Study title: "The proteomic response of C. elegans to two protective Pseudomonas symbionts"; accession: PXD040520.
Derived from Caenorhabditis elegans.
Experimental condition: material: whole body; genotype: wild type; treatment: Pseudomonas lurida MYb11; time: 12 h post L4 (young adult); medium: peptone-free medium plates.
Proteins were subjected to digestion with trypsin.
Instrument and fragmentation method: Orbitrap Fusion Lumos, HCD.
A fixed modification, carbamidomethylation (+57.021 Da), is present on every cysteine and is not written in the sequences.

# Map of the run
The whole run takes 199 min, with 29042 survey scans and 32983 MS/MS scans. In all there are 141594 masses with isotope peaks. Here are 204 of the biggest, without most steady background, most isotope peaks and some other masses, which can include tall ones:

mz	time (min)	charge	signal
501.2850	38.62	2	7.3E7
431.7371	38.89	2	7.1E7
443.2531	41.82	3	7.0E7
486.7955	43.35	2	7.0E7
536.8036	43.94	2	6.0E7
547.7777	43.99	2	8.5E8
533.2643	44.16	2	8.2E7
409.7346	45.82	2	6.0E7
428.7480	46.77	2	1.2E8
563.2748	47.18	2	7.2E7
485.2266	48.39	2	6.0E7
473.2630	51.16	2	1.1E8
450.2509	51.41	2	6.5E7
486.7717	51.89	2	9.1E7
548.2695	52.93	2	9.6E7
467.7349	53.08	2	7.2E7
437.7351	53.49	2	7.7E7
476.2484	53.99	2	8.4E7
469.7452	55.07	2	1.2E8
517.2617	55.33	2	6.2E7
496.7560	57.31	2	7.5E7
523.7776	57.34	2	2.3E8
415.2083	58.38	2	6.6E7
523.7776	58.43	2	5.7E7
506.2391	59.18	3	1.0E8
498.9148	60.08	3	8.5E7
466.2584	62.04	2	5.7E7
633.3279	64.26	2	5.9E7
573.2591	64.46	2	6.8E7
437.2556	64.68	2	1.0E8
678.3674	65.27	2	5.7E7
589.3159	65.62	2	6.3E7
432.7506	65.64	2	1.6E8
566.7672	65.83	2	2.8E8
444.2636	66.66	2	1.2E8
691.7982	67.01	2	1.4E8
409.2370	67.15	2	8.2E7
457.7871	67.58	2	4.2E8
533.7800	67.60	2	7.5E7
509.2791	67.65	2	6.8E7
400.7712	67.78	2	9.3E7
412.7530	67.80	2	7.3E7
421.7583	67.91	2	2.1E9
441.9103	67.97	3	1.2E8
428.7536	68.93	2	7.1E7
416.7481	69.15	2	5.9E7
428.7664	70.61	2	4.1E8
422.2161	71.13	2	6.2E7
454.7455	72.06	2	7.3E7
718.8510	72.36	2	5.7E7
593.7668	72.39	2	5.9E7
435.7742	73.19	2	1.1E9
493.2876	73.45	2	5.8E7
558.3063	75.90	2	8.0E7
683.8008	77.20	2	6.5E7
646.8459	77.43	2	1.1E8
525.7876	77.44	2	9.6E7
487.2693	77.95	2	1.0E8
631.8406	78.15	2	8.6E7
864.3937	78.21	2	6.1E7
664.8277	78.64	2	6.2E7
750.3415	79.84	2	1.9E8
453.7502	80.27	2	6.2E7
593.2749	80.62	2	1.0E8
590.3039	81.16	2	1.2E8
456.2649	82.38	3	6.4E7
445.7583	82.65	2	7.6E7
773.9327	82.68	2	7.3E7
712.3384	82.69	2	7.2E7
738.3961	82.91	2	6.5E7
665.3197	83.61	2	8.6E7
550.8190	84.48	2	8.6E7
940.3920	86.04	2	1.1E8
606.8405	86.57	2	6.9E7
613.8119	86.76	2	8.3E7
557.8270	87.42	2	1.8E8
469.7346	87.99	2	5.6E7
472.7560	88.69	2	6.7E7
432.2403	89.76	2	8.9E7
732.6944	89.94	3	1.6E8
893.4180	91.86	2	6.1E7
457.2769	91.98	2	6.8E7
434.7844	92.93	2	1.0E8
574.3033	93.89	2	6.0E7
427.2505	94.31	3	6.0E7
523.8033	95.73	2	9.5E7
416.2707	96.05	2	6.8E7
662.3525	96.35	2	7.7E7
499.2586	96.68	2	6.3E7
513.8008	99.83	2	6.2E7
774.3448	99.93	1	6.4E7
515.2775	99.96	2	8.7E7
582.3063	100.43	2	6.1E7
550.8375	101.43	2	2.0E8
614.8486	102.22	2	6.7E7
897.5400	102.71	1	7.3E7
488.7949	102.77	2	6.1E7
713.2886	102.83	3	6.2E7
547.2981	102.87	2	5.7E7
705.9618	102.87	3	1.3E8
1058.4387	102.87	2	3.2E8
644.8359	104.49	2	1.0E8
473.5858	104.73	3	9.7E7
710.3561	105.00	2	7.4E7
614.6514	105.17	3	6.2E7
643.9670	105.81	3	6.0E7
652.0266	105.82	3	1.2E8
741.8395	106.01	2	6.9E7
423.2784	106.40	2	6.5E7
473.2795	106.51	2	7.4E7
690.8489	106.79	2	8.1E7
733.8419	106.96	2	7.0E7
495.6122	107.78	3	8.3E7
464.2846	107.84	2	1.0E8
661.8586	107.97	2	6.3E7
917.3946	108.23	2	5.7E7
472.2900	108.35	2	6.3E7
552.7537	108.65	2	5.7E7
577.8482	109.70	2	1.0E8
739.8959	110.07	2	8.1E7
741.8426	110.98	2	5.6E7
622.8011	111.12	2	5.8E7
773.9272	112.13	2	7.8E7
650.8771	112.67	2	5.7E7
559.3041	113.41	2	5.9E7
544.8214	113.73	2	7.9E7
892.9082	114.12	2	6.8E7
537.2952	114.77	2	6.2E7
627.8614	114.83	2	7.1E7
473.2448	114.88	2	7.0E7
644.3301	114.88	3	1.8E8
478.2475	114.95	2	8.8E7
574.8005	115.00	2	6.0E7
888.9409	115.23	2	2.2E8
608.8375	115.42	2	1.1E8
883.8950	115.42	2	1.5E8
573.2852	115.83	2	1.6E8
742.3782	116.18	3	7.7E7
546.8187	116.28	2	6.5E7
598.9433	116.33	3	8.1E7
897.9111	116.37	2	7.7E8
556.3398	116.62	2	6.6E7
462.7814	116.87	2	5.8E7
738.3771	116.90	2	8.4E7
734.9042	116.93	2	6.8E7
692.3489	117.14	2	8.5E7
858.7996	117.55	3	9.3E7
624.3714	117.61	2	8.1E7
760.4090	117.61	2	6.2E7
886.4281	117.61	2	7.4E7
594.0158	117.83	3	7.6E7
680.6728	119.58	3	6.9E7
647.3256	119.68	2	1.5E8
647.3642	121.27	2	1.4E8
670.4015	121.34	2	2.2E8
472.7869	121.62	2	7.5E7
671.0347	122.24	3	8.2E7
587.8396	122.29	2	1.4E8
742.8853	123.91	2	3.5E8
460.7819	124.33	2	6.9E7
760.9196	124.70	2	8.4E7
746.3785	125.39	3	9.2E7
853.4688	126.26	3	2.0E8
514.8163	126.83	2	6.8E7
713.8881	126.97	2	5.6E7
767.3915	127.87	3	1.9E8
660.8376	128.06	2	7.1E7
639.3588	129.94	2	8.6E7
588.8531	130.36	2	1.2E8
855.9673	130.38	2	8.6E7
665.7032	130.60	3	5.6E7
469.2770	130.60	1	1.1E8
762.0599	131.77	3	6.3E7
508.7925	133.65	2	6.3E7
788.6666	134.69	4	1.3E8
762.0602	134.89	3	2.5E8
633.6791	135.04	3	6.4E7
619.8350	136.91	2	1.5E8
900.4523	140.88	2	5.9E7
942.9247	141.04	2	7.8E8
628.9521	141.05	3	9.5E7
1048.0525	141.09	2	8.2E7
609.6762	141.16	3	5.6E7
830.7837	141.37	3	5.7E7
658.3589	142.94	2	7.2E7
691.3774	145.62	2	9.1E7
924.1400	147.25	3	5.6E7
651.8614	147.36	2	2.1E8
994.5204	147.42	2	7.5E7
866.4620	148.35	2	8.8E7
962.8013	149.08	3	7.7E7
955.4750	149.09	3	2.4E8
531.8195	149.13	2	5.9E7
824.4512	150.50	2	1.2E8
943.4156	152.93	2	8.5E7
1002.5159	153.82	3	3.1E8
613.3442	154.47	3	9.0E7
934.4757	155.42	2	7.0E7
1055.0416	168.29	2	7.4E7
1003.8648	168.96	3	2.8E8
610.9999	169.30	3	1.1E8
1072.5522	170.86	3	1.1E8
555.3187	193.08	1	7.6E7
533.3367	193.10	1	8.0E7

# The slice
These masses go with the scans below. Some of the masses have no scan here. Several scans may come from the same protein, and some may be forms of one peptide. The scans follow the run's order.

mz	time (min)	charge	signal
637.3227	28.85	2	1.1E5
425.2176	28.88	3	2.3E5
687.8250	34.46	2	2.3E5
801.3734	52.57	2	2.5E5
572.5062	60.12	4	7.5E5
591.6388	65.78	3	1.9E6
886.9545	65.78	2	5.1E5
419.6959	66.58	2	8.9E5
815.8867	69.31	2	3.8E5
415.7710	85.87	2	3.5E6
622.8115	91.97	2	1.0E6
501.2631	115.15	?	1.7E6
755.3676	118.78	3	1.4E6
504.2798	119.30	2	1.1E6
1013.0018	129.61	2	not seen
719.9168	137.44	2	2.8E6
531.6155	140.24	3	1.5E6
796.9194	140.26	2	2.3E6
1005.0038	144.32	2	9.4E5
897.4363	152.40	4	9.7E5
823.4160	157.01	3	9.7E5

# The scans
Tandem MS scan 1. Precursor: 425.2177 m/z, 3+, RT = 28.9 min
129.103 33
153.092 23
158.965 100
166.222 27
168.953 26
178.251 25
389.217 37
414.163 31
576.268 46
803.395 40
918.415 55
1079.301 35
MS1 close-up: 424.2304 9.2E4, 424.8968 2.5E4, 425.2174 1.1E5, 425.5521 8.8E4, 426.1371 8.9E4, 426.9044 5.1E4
Peak identities: 576.27 is y5 | 803.40 is y7 +NI | 918.42 is y8 +D | 129.10 is y1-H2O
Peptide call: INKDNINDAEK
Conf.: 0.90
Not ruled out: none close
Source protein: ABC transporter domain-containing protein (abcf-3, Q20306)

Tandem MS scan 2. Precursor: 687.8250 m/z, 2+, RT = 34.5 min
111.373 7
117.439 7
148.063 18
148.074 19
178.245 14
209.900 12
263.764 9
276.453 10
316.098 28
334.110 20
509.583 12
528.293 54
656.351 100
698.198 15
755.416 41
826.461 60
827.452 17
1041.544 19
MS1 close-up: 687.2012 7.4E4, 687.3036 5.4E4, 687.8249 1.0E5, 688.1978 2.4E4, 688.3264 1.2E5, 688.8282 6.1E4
Peak identities: 528.29 is y5 | 656.35 is y7 +GA | 755.42 is y8 +V | 826.46 is y9 +A | 1041.54 is y11 +SQ | 334.11 is b3 +EGM(+15.99) | 316.10 is b3-H2O
Peptide call: EGM(+15.99)SQAVGAPGAQR
Conf.: 0.90
Not ruled out: none close
Source protein: Protein SEC13 homolog (npp-20, Q9N4A7)

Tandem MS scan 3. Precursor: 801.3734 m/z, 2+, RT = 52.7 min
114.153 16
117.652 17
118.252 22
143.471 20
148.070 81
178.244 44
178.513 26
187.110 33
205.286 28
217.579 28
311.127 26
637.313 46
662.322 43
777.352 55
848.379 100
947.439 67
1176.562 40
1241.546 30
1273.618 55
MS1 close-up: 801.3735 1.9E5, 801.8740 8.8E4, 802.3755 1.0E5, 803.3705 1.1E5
Peak identities: no assignments
Peptide call: no reliable match

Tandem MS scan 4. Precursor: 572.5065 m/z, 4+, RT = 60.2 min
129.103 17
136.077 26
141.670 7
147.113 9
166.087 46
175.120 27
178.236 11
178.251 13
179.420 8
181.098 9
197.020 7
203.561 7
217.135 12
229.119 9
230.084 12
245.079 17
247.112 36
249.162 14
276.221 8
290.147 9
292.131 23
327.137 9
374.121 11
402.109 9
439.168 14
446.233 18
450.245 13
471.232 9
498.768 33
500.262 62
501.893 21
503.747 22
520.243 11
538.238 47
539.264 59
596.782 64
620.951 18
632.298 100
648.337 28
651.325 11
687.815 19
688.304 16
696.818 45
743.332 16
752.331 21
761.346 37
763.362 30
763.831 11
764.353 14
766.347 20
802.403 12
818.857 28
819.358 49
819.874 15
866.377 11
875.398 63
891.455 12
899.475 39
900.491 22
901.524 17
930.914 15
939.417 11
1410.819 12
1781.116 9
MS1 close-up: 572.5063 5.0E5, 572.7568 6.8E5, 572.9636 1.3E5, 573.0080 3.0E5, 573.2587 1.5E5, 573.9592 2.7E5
Peak identities: 175.12 is y1 +R | 290.15 is y2 +D | 648.34 is y5 +TEK | 763.36 is y6 +D | 891.46 is y7 +K | 446.23 is y7 2+ | 503.75 is y8 2+ +D | 539.26 is y9 2+ +A | 596.78 is y10 2+ +D | 632.30 is y11 2+ +A | 696.82 is y12 2+ +E | 761.35 is y13 2+ +E | 818.86 is y14 2+ +D | 875.40 is y15 2+ +L | 939.42 is y16 2+ +Q | 247.11 is b2 +VM(+15.99) | 538.24 is b4 +YQ | 651.33 is b5 +L | 766.35 is b6 +D | 687.82 is y12-H2O 2+ | 688.30 is y12-NH3 2+ | 752.33 is y13-H2O 2+ | 930.91 is y16-NH3 2+ | 229.12 is LD internal | 245.08 is DE internal | 292.13 is YQ internal | 374.12 is DEE internal | 439.17 is M(+15.99)YQ internal | 520.24 is YQLD internal | 136.08 is immonium Y | 819.36 is y14 2+ 13C
Peptide call: VM(+15.99)YQLDEEADADKDTEKDR
Conf.: 0.99
Not ruled out: none close
Source protein: Eukaryotic translation initiation factor 3 subunit G (eif-3.G, Q19706)

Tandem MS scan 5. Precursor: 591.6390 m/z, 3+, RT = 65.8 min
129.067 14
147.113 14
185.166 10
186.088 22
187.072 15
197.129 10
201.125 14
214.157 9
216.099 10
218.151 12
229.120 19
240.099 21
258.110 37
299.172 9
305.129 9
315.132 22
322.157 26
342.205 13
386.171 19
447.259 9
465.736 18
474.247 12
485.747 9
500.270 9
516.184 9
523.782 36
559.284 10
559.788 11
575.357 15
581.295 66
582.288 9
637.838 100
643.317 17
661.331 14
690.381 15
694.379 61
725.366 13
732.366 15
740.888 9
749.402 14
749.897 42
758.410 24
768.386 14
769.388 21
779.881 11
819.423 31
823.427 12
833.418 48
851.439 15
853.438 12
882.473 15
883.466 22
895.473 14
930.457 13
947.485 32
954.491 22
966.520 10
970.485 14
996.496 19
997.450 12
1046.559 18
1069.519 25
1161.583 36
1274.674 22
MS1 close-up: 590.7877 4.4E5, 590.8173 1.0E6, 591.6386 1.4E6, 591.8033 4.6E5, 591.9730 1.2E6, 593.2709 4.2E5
Peak identities: 147.11 is y1 +K | 218.15 is y2 +A | 447.26 is y4 +QT | 575.36 is y5 +K | 690.38 is y6 +D | 819.42 is y7 +E | 947.49 is y8 +Q | 474.25 is y8 2+ | 1046.56 is y9 +V | 523.78 is y9 2+ | 1161.58 is y10 +D | 581.30 is y10 2+ | 1274.67 is y11 +L | 637.84 is y11 2+ | 694.38 is y12 2+ +I | 758.41 is y13 2+ +Q | 851.44 is y15 2+ +GE | 129.07 is b2 +AG | 258.11 is b3 +E | 386.17 is b4 +Q | 954.49 is b9 | 201.13 is y2-NH3 | 930.46 is y8-NH3 | 465.74 is y8-NH3 2+ | 749.40 is y13-H2O 2+ | 749.90 is y13-NH3 2+ | 240.10 is b3-H2O | 769.39 is b14-H2O 2+ | 187.07 is GE internal | 229.12 is LD internal | 315.13 is GEQ internal | 342.21 is ILD internal
Peptide call: AGEQILDVQEDKQTAK
Conf.: 0.99
Not ruled out: none close
Source protein: Eukaryotic translation initiation factor 3 subunit G (eif-3.G, Q19706)

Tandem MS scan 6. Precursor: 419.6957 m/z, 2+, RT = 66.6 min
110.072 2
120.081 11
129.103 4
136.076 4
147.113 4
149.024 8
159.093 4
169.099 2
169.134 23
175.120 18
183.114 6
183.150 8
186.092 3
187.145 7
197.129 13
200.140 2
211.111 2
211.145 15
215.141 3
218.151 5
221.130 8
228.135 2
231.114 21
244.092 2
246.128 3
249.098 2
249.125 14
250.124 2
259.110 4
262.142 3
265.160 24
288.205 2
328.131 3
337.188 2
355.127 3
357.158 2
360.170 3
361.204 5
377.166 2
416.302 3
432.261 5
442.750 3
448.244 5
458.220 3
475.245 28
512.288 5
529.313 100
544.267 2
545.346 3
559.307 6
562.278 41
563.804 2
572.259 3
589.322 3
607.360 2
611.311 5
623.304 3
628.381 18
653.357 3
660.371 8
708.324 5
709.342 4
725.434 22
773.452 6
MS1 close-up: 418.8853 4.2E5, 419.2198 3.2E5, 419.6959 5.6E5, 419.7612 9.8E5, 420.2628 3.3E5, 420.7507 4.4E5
Peak identities: 175.12 is y1 +R | 361.20 is y2 +W | 475.25 is y4 +GG | 562.28 is y5 +S | 709.34 is y6 +F | 458.22 is y4-NH3 | 544.27 is y5-H2O | 259.11 is b2-H2O | 249.13 is a2 | 120.08 is immonium F | 159.09 is immonium W
Peptide call: EFSGGWR
Conf.: 0.99
Not ruled out: none close
Source protein: ABC transporter domain-containing protein (abcf-3, Q20306)
Probably mixed in: IPVPASVR, 2+, precursor 419.76. Ions: 211.15 is b2 | 432.26 is y4 | 529.31 is y5 | 628.38 is y6 | 725.43 is y7

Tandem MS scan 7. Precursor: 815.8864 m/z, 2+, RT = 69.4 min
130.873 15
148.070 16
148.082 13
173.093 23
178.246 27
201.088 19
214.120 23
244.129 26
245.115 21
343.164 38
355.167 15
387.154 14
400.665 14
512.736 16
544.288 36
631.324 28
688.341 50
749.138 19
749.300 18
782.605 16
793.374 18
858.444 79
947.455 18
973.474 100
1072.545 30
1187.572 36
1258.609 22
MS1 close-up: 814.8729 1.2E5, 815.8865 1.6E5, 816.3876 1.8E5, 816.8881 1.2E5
Peak identities: 544.29 is y5 | 631.32 is y6 +S | 688.34 is y7 +G | 858.44 is y9 +GL | 973.47 is y10 +N(+0.98) | 1072.55 is y11 +V | 1187.57 is y12 +D | 1258.61 is y13 +A | 173.09 is b2 +TA | 244.13 is b3 +A | 355.17 is b4-H2O | 201.09 is AE internal | 343.16 is AAEA internal | 387.15 is AEAD internal
Peptide call: TAAEADVN(+0.98)GLGSPSANR
Conf.: 0.99
Not ruled out: none close
Source protein: High mobility group protein hmg-12 (hmg-12, G5EDQ2)

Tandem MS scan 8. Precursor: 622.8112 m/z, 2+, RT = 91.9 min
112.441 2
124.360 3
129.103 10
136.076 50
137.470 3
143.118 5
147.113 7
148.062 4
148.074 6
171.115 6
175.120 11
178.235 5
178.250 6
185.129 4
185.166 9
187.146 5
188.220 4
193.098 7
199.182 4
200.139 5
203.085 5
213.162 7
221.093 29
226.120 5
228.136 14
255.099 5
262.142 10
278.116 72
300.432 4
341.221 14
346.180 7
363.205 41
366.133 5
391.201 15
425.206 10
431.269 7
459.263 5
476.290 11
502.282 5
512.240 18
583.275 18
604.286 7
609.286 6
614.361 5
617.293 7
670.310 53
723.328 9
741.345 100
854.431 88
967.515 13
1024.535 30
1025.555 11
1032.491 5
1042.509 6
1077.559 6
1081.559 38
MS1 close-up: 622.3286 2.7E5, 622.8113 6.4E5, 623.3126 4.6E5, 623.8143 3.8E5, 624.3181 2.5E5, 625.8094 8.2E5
Peak identities: 147.11 is y1 +K | 262.14 is y2 +D | 425.21 is y3 +Y | 512.24 is y4 +S | 583.28 is y5 +A | 670.31 is y6 +S | 741.35 is y7 +A | 854.43 is y8 +L | 967.52 is y9 +L | 1024.54 is y10 +G | 1081.56 is y11 +G | 221.09 is b2 +YG | 278.12 is b3 +G | 391.20 is b4 +L | 129.10 is y1-H2O | 723.33 is y7-H2O | 203.09 is b2-H2O | 193.10 is a2 | 363.21 is a4 | 143.12 is GL-CO internal | 171.12 is GL internal | 185.13 is LA internal | 228.14 is GGL internal | 341.22 is GGLL internal | 366.13 is SYD internal | 136.08 is immonium Y
Peptide call: YGGLLASASYDK
Conf.: 0.99
Not ruled out: none close
Source protein: Protein SEC13 homolog (npp-20, Q9N4A7)

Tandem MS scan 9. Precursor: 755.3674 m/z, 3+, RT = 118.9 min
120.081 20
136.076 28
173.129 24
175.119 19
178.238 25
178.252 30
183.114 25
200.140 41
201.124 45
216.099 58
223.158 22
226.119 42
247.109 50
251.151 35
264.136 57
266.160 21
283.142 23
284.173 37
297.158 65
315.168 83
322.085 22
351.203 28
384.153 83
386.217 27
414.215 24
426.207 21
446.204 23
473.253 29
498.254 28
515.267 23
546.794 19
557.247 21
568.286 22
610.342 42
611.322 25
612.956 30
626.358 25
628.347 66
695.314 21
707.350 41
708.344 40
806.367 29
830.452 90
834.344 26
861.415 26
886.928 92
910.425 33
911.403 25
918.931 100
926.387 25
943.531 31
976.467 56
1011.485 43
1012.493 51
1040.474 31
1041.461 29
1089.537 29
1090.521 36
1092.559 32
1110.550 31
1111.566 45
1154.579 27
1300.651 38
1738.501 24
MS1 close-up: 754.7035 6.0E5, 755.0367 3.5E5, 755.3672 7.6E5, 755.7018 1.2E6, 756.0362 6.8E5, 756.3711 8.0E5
Peak identities: 351.20 is y3 +FGK | 1092.56 is y9 | 546.79 is y9 2+ | 806.37 is y13 2+ | 918.93 is y15 2+ +PQ | 201.12 is b2 +VT | 315.17 is b3 +N | 886.93 is y15-CH4SO 2+ | 910.43 is y15-NH3 2+ | 183.11 is b2-H2O | 297.16 is b3-H2O | 173.13 is a2 | 120.08 is immonium F
Peptide call: VTNLPQEM(+15.99)NEDELRDLFGK
Conf.: 0.90
Not ruled out: none close
Source protein: Eukaryotic translation initiation factor 3 subunit G (eif-3.G, Q19706)
Probably mixed in: HLYTLPGNDVINAM(+15.99)SFSPNR, 3+, precursor 754.70. Ions: 175.12 is y1 | 251.15 is b2 | 386.22 is y3 | 414.22 is b3 | 515.27 is b4 | 628.35 is b5 | 707.35 is y6

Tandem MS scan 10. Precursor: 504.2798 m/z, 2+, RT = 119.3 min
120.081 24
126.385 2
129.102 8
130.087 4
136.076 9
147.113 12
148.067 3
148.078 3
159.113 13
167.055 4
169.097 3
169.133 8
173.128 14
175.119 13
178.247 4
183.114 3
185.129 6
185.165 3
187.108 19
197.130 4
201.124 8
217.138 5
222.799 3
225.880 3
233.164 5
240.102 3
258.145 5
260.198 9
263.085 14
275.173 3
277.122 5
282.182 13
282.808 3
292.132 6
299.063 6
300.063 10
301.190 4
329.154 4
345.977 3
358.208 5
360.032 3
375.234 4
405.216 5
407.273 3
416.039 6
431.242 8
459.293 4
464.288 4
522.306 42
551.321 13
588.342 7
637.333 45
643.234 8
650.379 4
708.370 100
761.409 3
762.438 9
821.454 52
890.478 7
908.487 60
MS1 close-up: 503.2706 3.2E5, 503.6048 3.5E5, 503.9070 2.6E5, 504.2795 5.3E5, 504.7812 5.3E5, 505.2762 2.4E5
Peak identities: 175.12 is y1 +R | 375.23 is y3 +SL | 522.31 is y4 +F | 637.33 is y5 +D | 708.37 is y6 +A | 821.45 is y7 +I | 908.49 is y8 +S | 187.11 is b2 +VS | 358.21 is y3-NH3 | 890.48 is y8-H2O | 169.10 is b2-H2O | 282.18 is b3-H2O | 159.11 is a2 | 173.13 is SI-CO internal | 183.11 is SI-H2O internal | 185.13 is IA internal | 201.12 is SI internal | 120.08 is immonium F
Peptide call: VSIADFSLR
Conf.: 0.99
Not ruled out: none close
Source protein: Pre-mRNA processing factor 4 (PRP4)-like domain-containing protein (prp-4, Q93339)

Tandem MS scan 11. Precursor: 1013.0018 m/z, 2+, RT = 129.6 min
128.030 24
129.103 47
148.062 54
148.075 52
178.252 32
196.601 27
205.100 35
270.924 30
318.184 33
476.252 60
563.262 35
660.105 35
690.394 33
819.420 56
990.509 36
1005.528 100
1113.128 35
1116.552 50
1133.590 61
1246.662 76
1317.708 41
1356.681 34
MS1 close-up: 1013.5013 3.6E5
Peak identities: 476.25 is y5 | 690.39 is y7 +TL | 819.42 is y8 +E | 1005.53 is y10 +SV | 1133.59 is y11 +Q | 1246.66 is y12 +L | 1317.71 is y13 +A | 205.10 is b2 +FG | 318.18 is b3 +L | 129.10 is y1-H2O | 1116.55 is y11-NH3
Peptide call: FGLAGDM(+15.99)ALQSVETLSGGQK
Conf.: 0.90
Not ruled out: none close
Source protein: ABC transporter domain-containing protein (abcf-3, Q20306)

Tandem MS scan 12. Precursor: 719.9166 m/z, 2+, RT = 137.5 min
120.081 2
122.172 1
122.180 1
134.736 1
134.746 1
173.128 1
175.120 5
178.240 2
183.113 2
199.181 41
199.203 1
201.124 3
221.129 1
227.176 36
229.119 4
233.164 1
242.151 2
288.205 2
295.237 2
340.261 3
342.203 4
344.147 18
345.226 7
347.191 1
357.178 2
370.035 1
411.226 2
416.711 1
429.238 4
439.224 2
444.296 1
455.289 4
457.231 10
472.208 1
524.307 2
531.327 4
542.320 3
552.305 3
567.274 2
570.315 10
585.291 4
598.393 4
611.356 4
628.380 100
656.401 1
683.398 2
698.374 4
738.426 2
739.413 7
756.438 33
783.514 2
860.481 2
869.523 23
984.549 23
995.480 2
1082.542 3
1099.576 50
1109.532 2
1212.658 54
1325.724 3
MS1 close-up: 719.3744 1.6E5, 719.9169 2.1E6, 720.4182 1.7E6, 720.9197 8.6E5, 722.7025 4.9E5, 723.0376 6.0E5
Peak identities: 175.12 is y1 +R | 288.21 is y2 +L | 345.23 is y3 +G | 444.30 is y4 +V | 531.33 is y5 +S | 628.38 is y6 +P | 756.44 is y7 +Q | 869.52 is y8 +L | 984.55 is y9 +D | 1099.58 is y10 +D | 1212.66 is y11 +L | 227.18 is b2 +LL | 340.26 is b3 +L | 455.29 is b4 +D | 570.32 is b5 +D | 683.40 is b6 +L | 611.36 is y6-NH3 | 738.43 is y7-H2O | 739.41 is y7-NH3 | 1082.54 is y10-NH3 | 552.31 is b5-H2O | 199.18 is a2 | 542.32 is a5 | 201.12 is LD-CO internal | 229.12 is LD internal | 242.15 is LQ internal | 342.20 is LLD internal | 344.15 is LDD internal | 357.18 is DLQ internal | 457.23 is LLDD internal | 472.21 is DDLQ internal
Peptide call: LLLDDLQPSVGLR
Conf.: 0.99
Not ruled out: none close
Source protein: ABC transporter domain-containing protein (abcf-3, Q20306)

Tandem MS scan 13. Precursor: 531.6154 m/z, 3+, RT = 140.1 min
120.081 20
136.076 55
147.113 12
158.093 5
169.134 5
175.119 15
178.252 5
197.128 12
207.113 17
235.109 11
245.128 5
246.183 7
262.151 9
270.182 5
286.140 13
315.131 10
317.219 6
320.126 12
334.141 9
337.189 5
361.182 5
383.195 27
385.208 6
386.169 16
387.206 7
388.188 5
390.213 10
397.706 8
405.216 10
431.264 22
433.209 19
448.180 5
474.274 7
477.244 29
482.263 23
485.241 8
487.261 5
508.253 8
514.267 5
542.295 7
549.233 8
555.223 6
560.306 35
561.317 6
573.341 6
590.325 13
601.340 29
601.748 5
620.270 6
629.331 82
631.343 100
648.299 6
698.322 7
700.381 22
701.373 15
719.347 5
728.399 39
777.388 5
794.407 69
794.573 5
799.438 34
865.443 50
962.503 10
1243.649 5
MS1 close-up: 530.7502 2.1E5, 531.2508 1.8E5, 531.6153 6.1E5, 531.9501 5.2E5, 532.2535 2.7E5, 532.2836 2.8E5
Peak identities: 147.11 is y1 +K | 246.18 is y2 +V | 317.22 is y3 +A | 431.26 is y4 +N | 560.31 is y5 +E | 631.34 is y6 +A | 794.41 is y7 +Y | 397.71 is y7 2+ | 865.44 is y8 +A | 197.13 is b2 +VP | 482.26 is b5 +VGE | 629.33 is b6 +F | 728.40 is b7 +V | 799.44 is b8 +A | 962.50 is b9 +Y | 542.30 is y5-H2O | 777.39 is y7-NH3 | 169.13 is a2 | 601.34 is a6 | 207.11 is AY-CO internal | 235.11 is AY internal | 286.14 is VGE internal | 315.13 is AEN internal | 334.14 is GEF internal | 383.20 is PVGE internal | 386.17 is AENA internal | 405.22 is VAYA internal | 433.21 is VGEF internal | 120.08 is immonium F | 136.08 is immonium Y
Peptide call: VPVGEFVAYAENAVK
Conf.: 0.99
Not ruled out: none close
Source protein: High mobility group protein hmg-12 (hmg-12, G5EDQ2)

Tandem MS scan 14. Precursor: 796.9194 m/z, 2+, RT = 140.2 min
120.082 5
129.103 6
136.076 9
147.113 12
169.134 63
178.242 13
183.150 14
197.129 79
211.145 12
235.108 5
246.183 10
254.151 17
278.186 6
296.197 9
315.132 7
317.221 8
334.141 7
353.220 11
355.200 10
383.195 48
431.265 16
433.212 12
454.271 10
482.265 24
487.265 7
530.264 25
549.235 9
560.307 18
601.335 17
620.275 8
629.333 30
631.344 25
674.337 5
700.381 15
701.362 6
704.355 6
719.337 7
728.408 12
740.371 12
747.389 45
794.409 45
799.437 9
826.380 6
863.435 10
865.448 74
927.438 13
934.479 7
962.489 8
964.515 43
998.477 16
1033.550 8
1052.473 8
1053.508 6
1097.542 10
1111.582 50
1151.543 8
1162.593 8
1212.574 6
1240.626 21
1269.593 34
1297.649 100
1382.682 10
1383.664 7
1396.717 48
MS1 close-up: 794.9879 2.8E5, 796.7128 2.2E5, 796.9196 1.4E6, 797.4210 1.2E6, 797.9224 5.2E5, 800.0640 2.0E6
Same neutral mass as scan 13, in a different charge state and at about the same time. Shared peaks include that scan's y1, y2, y3, y4, y5, y6, y7 and y8.
Peak identities: 147.11 is y1 +K | 246.18 is y2 +V | 317.22 is y3 +A | 431.27 is y4 +N | 560.31 is y5 +E | 631.34 is y6 +A | 794.41 is y7 +Y | 865.45 is y8 +A | 964.52 is y9 +V | 1111.58 is y10 +F | 1240.63 is y11 +E | 1297.65 is y12 +G | 1396.72 is y13 +V | 747.39 is y14 2+ +P | 197.13 is b2 +VP | 296.20 is b3 +V | 353.22 is b4 +G | 482.27 is b5 +E | 629.33 is b6 +F | 728.41 is b7 +V | 799.44 is b8 +A | 962.49 is b9 +Y | 1033.55 is b10 +A | 1162.59 is b11 +E | 129.10 is y1-H2O | 278.19 is b3-H2O | 169.13 is a2 | 454.27 is a5 | 601.34 is a6 | 235.11 is AY internal | 254.15 is PVG internal | 315.13 is AEN internal | 334.14 is GEF internal | 383.20 is PVGE internal | 433.21 is VGEF internal | 530.26 is PVGEF internal | 120.08 is immonium F | 136.08 is immonium Y
Peptide call: VPVGEFVAYAENAVK
Conf.: 0.99
Not ruled out: none close
Source protein: High mobility group protein hmg-12 (hmg-12, G5EDQ2)

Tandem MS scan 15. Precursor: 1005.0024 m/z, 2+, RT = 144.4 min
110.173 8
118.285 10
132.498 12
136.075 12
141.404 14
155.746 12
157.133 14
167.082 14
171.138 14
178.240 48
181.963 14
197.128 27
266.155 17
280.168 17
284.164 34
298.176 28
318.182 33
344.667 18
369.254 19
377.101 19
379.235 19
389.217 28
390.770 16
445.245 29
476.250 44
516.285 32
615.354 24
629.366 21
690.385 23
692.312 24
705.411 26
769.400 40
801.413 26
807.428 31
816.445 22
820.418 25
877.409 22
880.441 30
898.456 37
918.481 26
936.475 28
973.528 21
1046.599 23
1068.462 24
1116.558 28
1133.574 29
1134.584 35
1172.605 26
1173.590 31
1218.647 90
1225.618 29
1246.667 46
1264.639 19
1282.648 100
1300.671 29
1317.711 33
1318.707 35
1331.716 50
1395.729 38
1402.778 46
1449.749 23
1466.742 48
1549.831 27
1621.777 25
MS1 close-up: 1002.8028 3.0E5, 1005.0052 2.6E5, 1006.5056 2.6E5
Relative to scan 11, the neutral mass is about 16.00 Da lighter. Recurring here: scan 11's b3, y5, y7, y11, y12 and y13.
Peak identities: 476.25 is y5 | 690.39 is y7 +TL | 918.48 is y9 +VE | 1133.57 is y11 +QS | 1246.67 is y12 +L | 1317.71 is y13 +A | 318.18 is b3 +FGL | 389.22 is b4 +A | 692.31 is b7 +GDM | 801.41 is y8-H2O | 1116.56 is y11-NH3 | 1300.67 is y13-NH3 | 1134.58 is y11 13C | 1318.71 is y13 13C
Peptide call: FGLAGDMALQSVETLSGGQK
Conf.: 0.90
Not ruled out: none close
Source protein: ABC transporter domain-containing protein (abcf-3, Q20306)

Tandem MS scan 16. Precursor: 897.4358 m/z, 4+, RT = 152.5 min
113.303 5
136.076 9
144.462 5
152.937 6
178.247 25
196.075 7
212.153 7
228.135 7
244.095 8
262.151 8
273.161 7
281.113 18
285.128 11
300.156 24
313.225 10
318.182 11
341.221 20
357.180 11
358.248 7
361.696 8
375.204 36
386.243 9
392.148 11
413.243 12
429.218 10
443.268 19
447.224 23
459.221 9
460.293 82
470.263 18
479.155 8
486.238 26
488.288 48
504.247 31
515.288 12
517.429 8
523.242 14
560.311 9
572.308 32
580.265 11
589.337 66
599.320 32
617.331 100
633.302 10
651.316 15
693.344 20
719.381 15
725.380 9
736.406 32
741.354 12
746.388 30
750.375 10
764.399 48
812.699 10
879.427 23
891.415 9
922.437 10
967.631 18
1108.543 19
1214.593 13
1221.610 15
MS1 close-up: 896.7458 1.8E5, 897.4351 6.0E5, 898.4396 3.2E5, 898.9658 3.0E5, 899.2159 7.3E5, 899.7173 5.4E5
Peak identities: no assignments
Peptide call: unidentified

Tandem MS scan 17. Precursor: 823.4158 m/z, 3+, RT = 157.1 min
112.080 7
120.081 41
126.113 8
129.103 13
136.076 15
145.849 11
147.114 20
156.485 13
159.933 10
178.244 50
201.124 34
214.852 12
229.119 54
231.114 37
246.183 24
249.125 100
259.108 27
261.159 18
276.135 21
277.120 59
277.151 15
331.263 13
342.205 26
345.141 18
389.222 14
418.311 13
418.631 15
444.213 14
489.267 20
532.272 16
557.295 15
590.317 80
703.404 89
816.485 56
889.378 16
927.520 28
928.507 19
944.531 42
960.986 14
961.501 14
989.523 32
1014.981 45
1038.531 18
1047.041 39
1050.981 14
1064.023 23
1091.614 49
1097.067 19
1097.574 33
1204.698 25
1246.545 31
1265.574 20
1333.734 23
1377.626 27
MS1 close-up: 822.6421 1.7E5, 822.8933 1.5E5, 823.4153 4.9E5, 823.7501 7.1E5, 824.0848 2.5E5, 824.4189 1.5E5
Peak identities: 147.11 is y1 +K | 246.18 is y2 +V | 489.27 is y4 +NE | 590.32 is y5 +T | 703.40 is y6 +L | 816.49 is y7 +I | 1091.61 is y9 +FQ | 1204.70 is y10 +L | 1333.73 is y11 +E | 989.52 is y17 2+ | 1047.04 is y18 2+ +D | 277.12 is b2 +EF | 1377.63 is b12 | 129.10 is y1-H2O | 927.52 is y8-NH3 | 1038.53 is y18-NH3 2+ | 259.11 is b2-H2O | 1246.55 is b11-H2O | 249.13 is a2 | 201.12 is EV-CO internal | 229.12 is EV internal | 261.16 is LF internal | 276.14 is FQ internal | 345.14 is TNE internal | 389.22 is LFQ internal | 444.21 is ADKE internal | 120.08 is immonium F
Peptide call: EFVDGCLADKELFQILTNEVK
Conf.: 0.99
Not ruled out: none close
Source protein: Neuronal calcium sensor 2 (ncs-2, P36609)

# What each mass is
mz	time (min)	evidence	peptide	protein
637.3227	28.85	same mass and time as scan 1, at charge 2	INKDNINDAEK	abcf-3
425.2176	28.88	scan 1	INKDNINDAEK	abcf-3
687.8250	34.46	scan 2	EGM(+15.99)SQAVGAPGAQR	npp-20
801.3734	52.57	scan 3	not assigned	-
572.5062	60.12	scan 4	VM(+15.99)YQLDEEADADKDTEKDR	eif-3.G
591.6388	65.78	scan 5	AGEQILDVQEDKQTAK	eif-3.G
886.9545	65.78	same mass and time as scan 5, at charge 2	AGEQILDVQEDKQTAK	eif-3.G
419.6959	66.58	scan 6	EFSGGWR	abcf-3
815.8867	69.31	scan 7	TAAEADVN(+0.98)GLGSPSANR	hmg-12
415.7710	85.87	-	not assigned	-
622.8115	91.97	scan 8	YGGLLASASYDK	npp-20
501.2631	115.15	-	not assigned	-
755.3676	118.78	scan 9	VTNLPQEM(+15.99)NEDELRDLFGK	eif-3.G
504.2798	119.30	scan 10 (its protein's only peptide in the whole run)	VSIADFSLR	prp-4 (rests on one peptide)
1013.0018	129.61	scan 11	FGLAGDM(+15.99)ALQSVETLSGGQK	abcf-3
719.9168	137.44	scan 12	LLLDDLQPSVGLR	abcf-3
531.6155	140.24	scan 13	VPVGEFVAYAENAVK	hmg-12
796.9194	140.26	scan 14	VPVGEFVAYAENAVK	hmg-12
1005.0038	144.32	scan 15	FGLAGDMALQSVETLSGGQK	abcf-3
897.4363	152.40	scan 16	not assigned	-
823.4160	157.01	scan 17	EFVDGCLADKELFQILTNEVK	ncs-2

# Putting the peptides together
- Scans 1, 6, 11, 12 and 15: 4 peptides of ABC transporter domain-containing protein (abcf-3, Q20306). These scans cover residues 276-286, 332-338, 542-554 and 602-621 of its 712 residues.
- Scans 2 and 8: 2 peptides of Protein SEC13 homolog (npp-20, Q9N4A7). These scans cover residues 71-82 and 300-313 of its 313 residues.
- Scans 4, 5 and 9: 3 peptides of Eukaryotic translation initiation factor 3 subunit G (eif-3.G, Q19706). These scans cover residues 105-120, 144-162 and 186-204 of its 262 residues.
- Scans 7, 13 and 14: 2 peptides of High mobility group protein hmg-12 (hmg-12, G5EDQ2). These scans cover residues 44-58 and 220-236 of its 315 residues.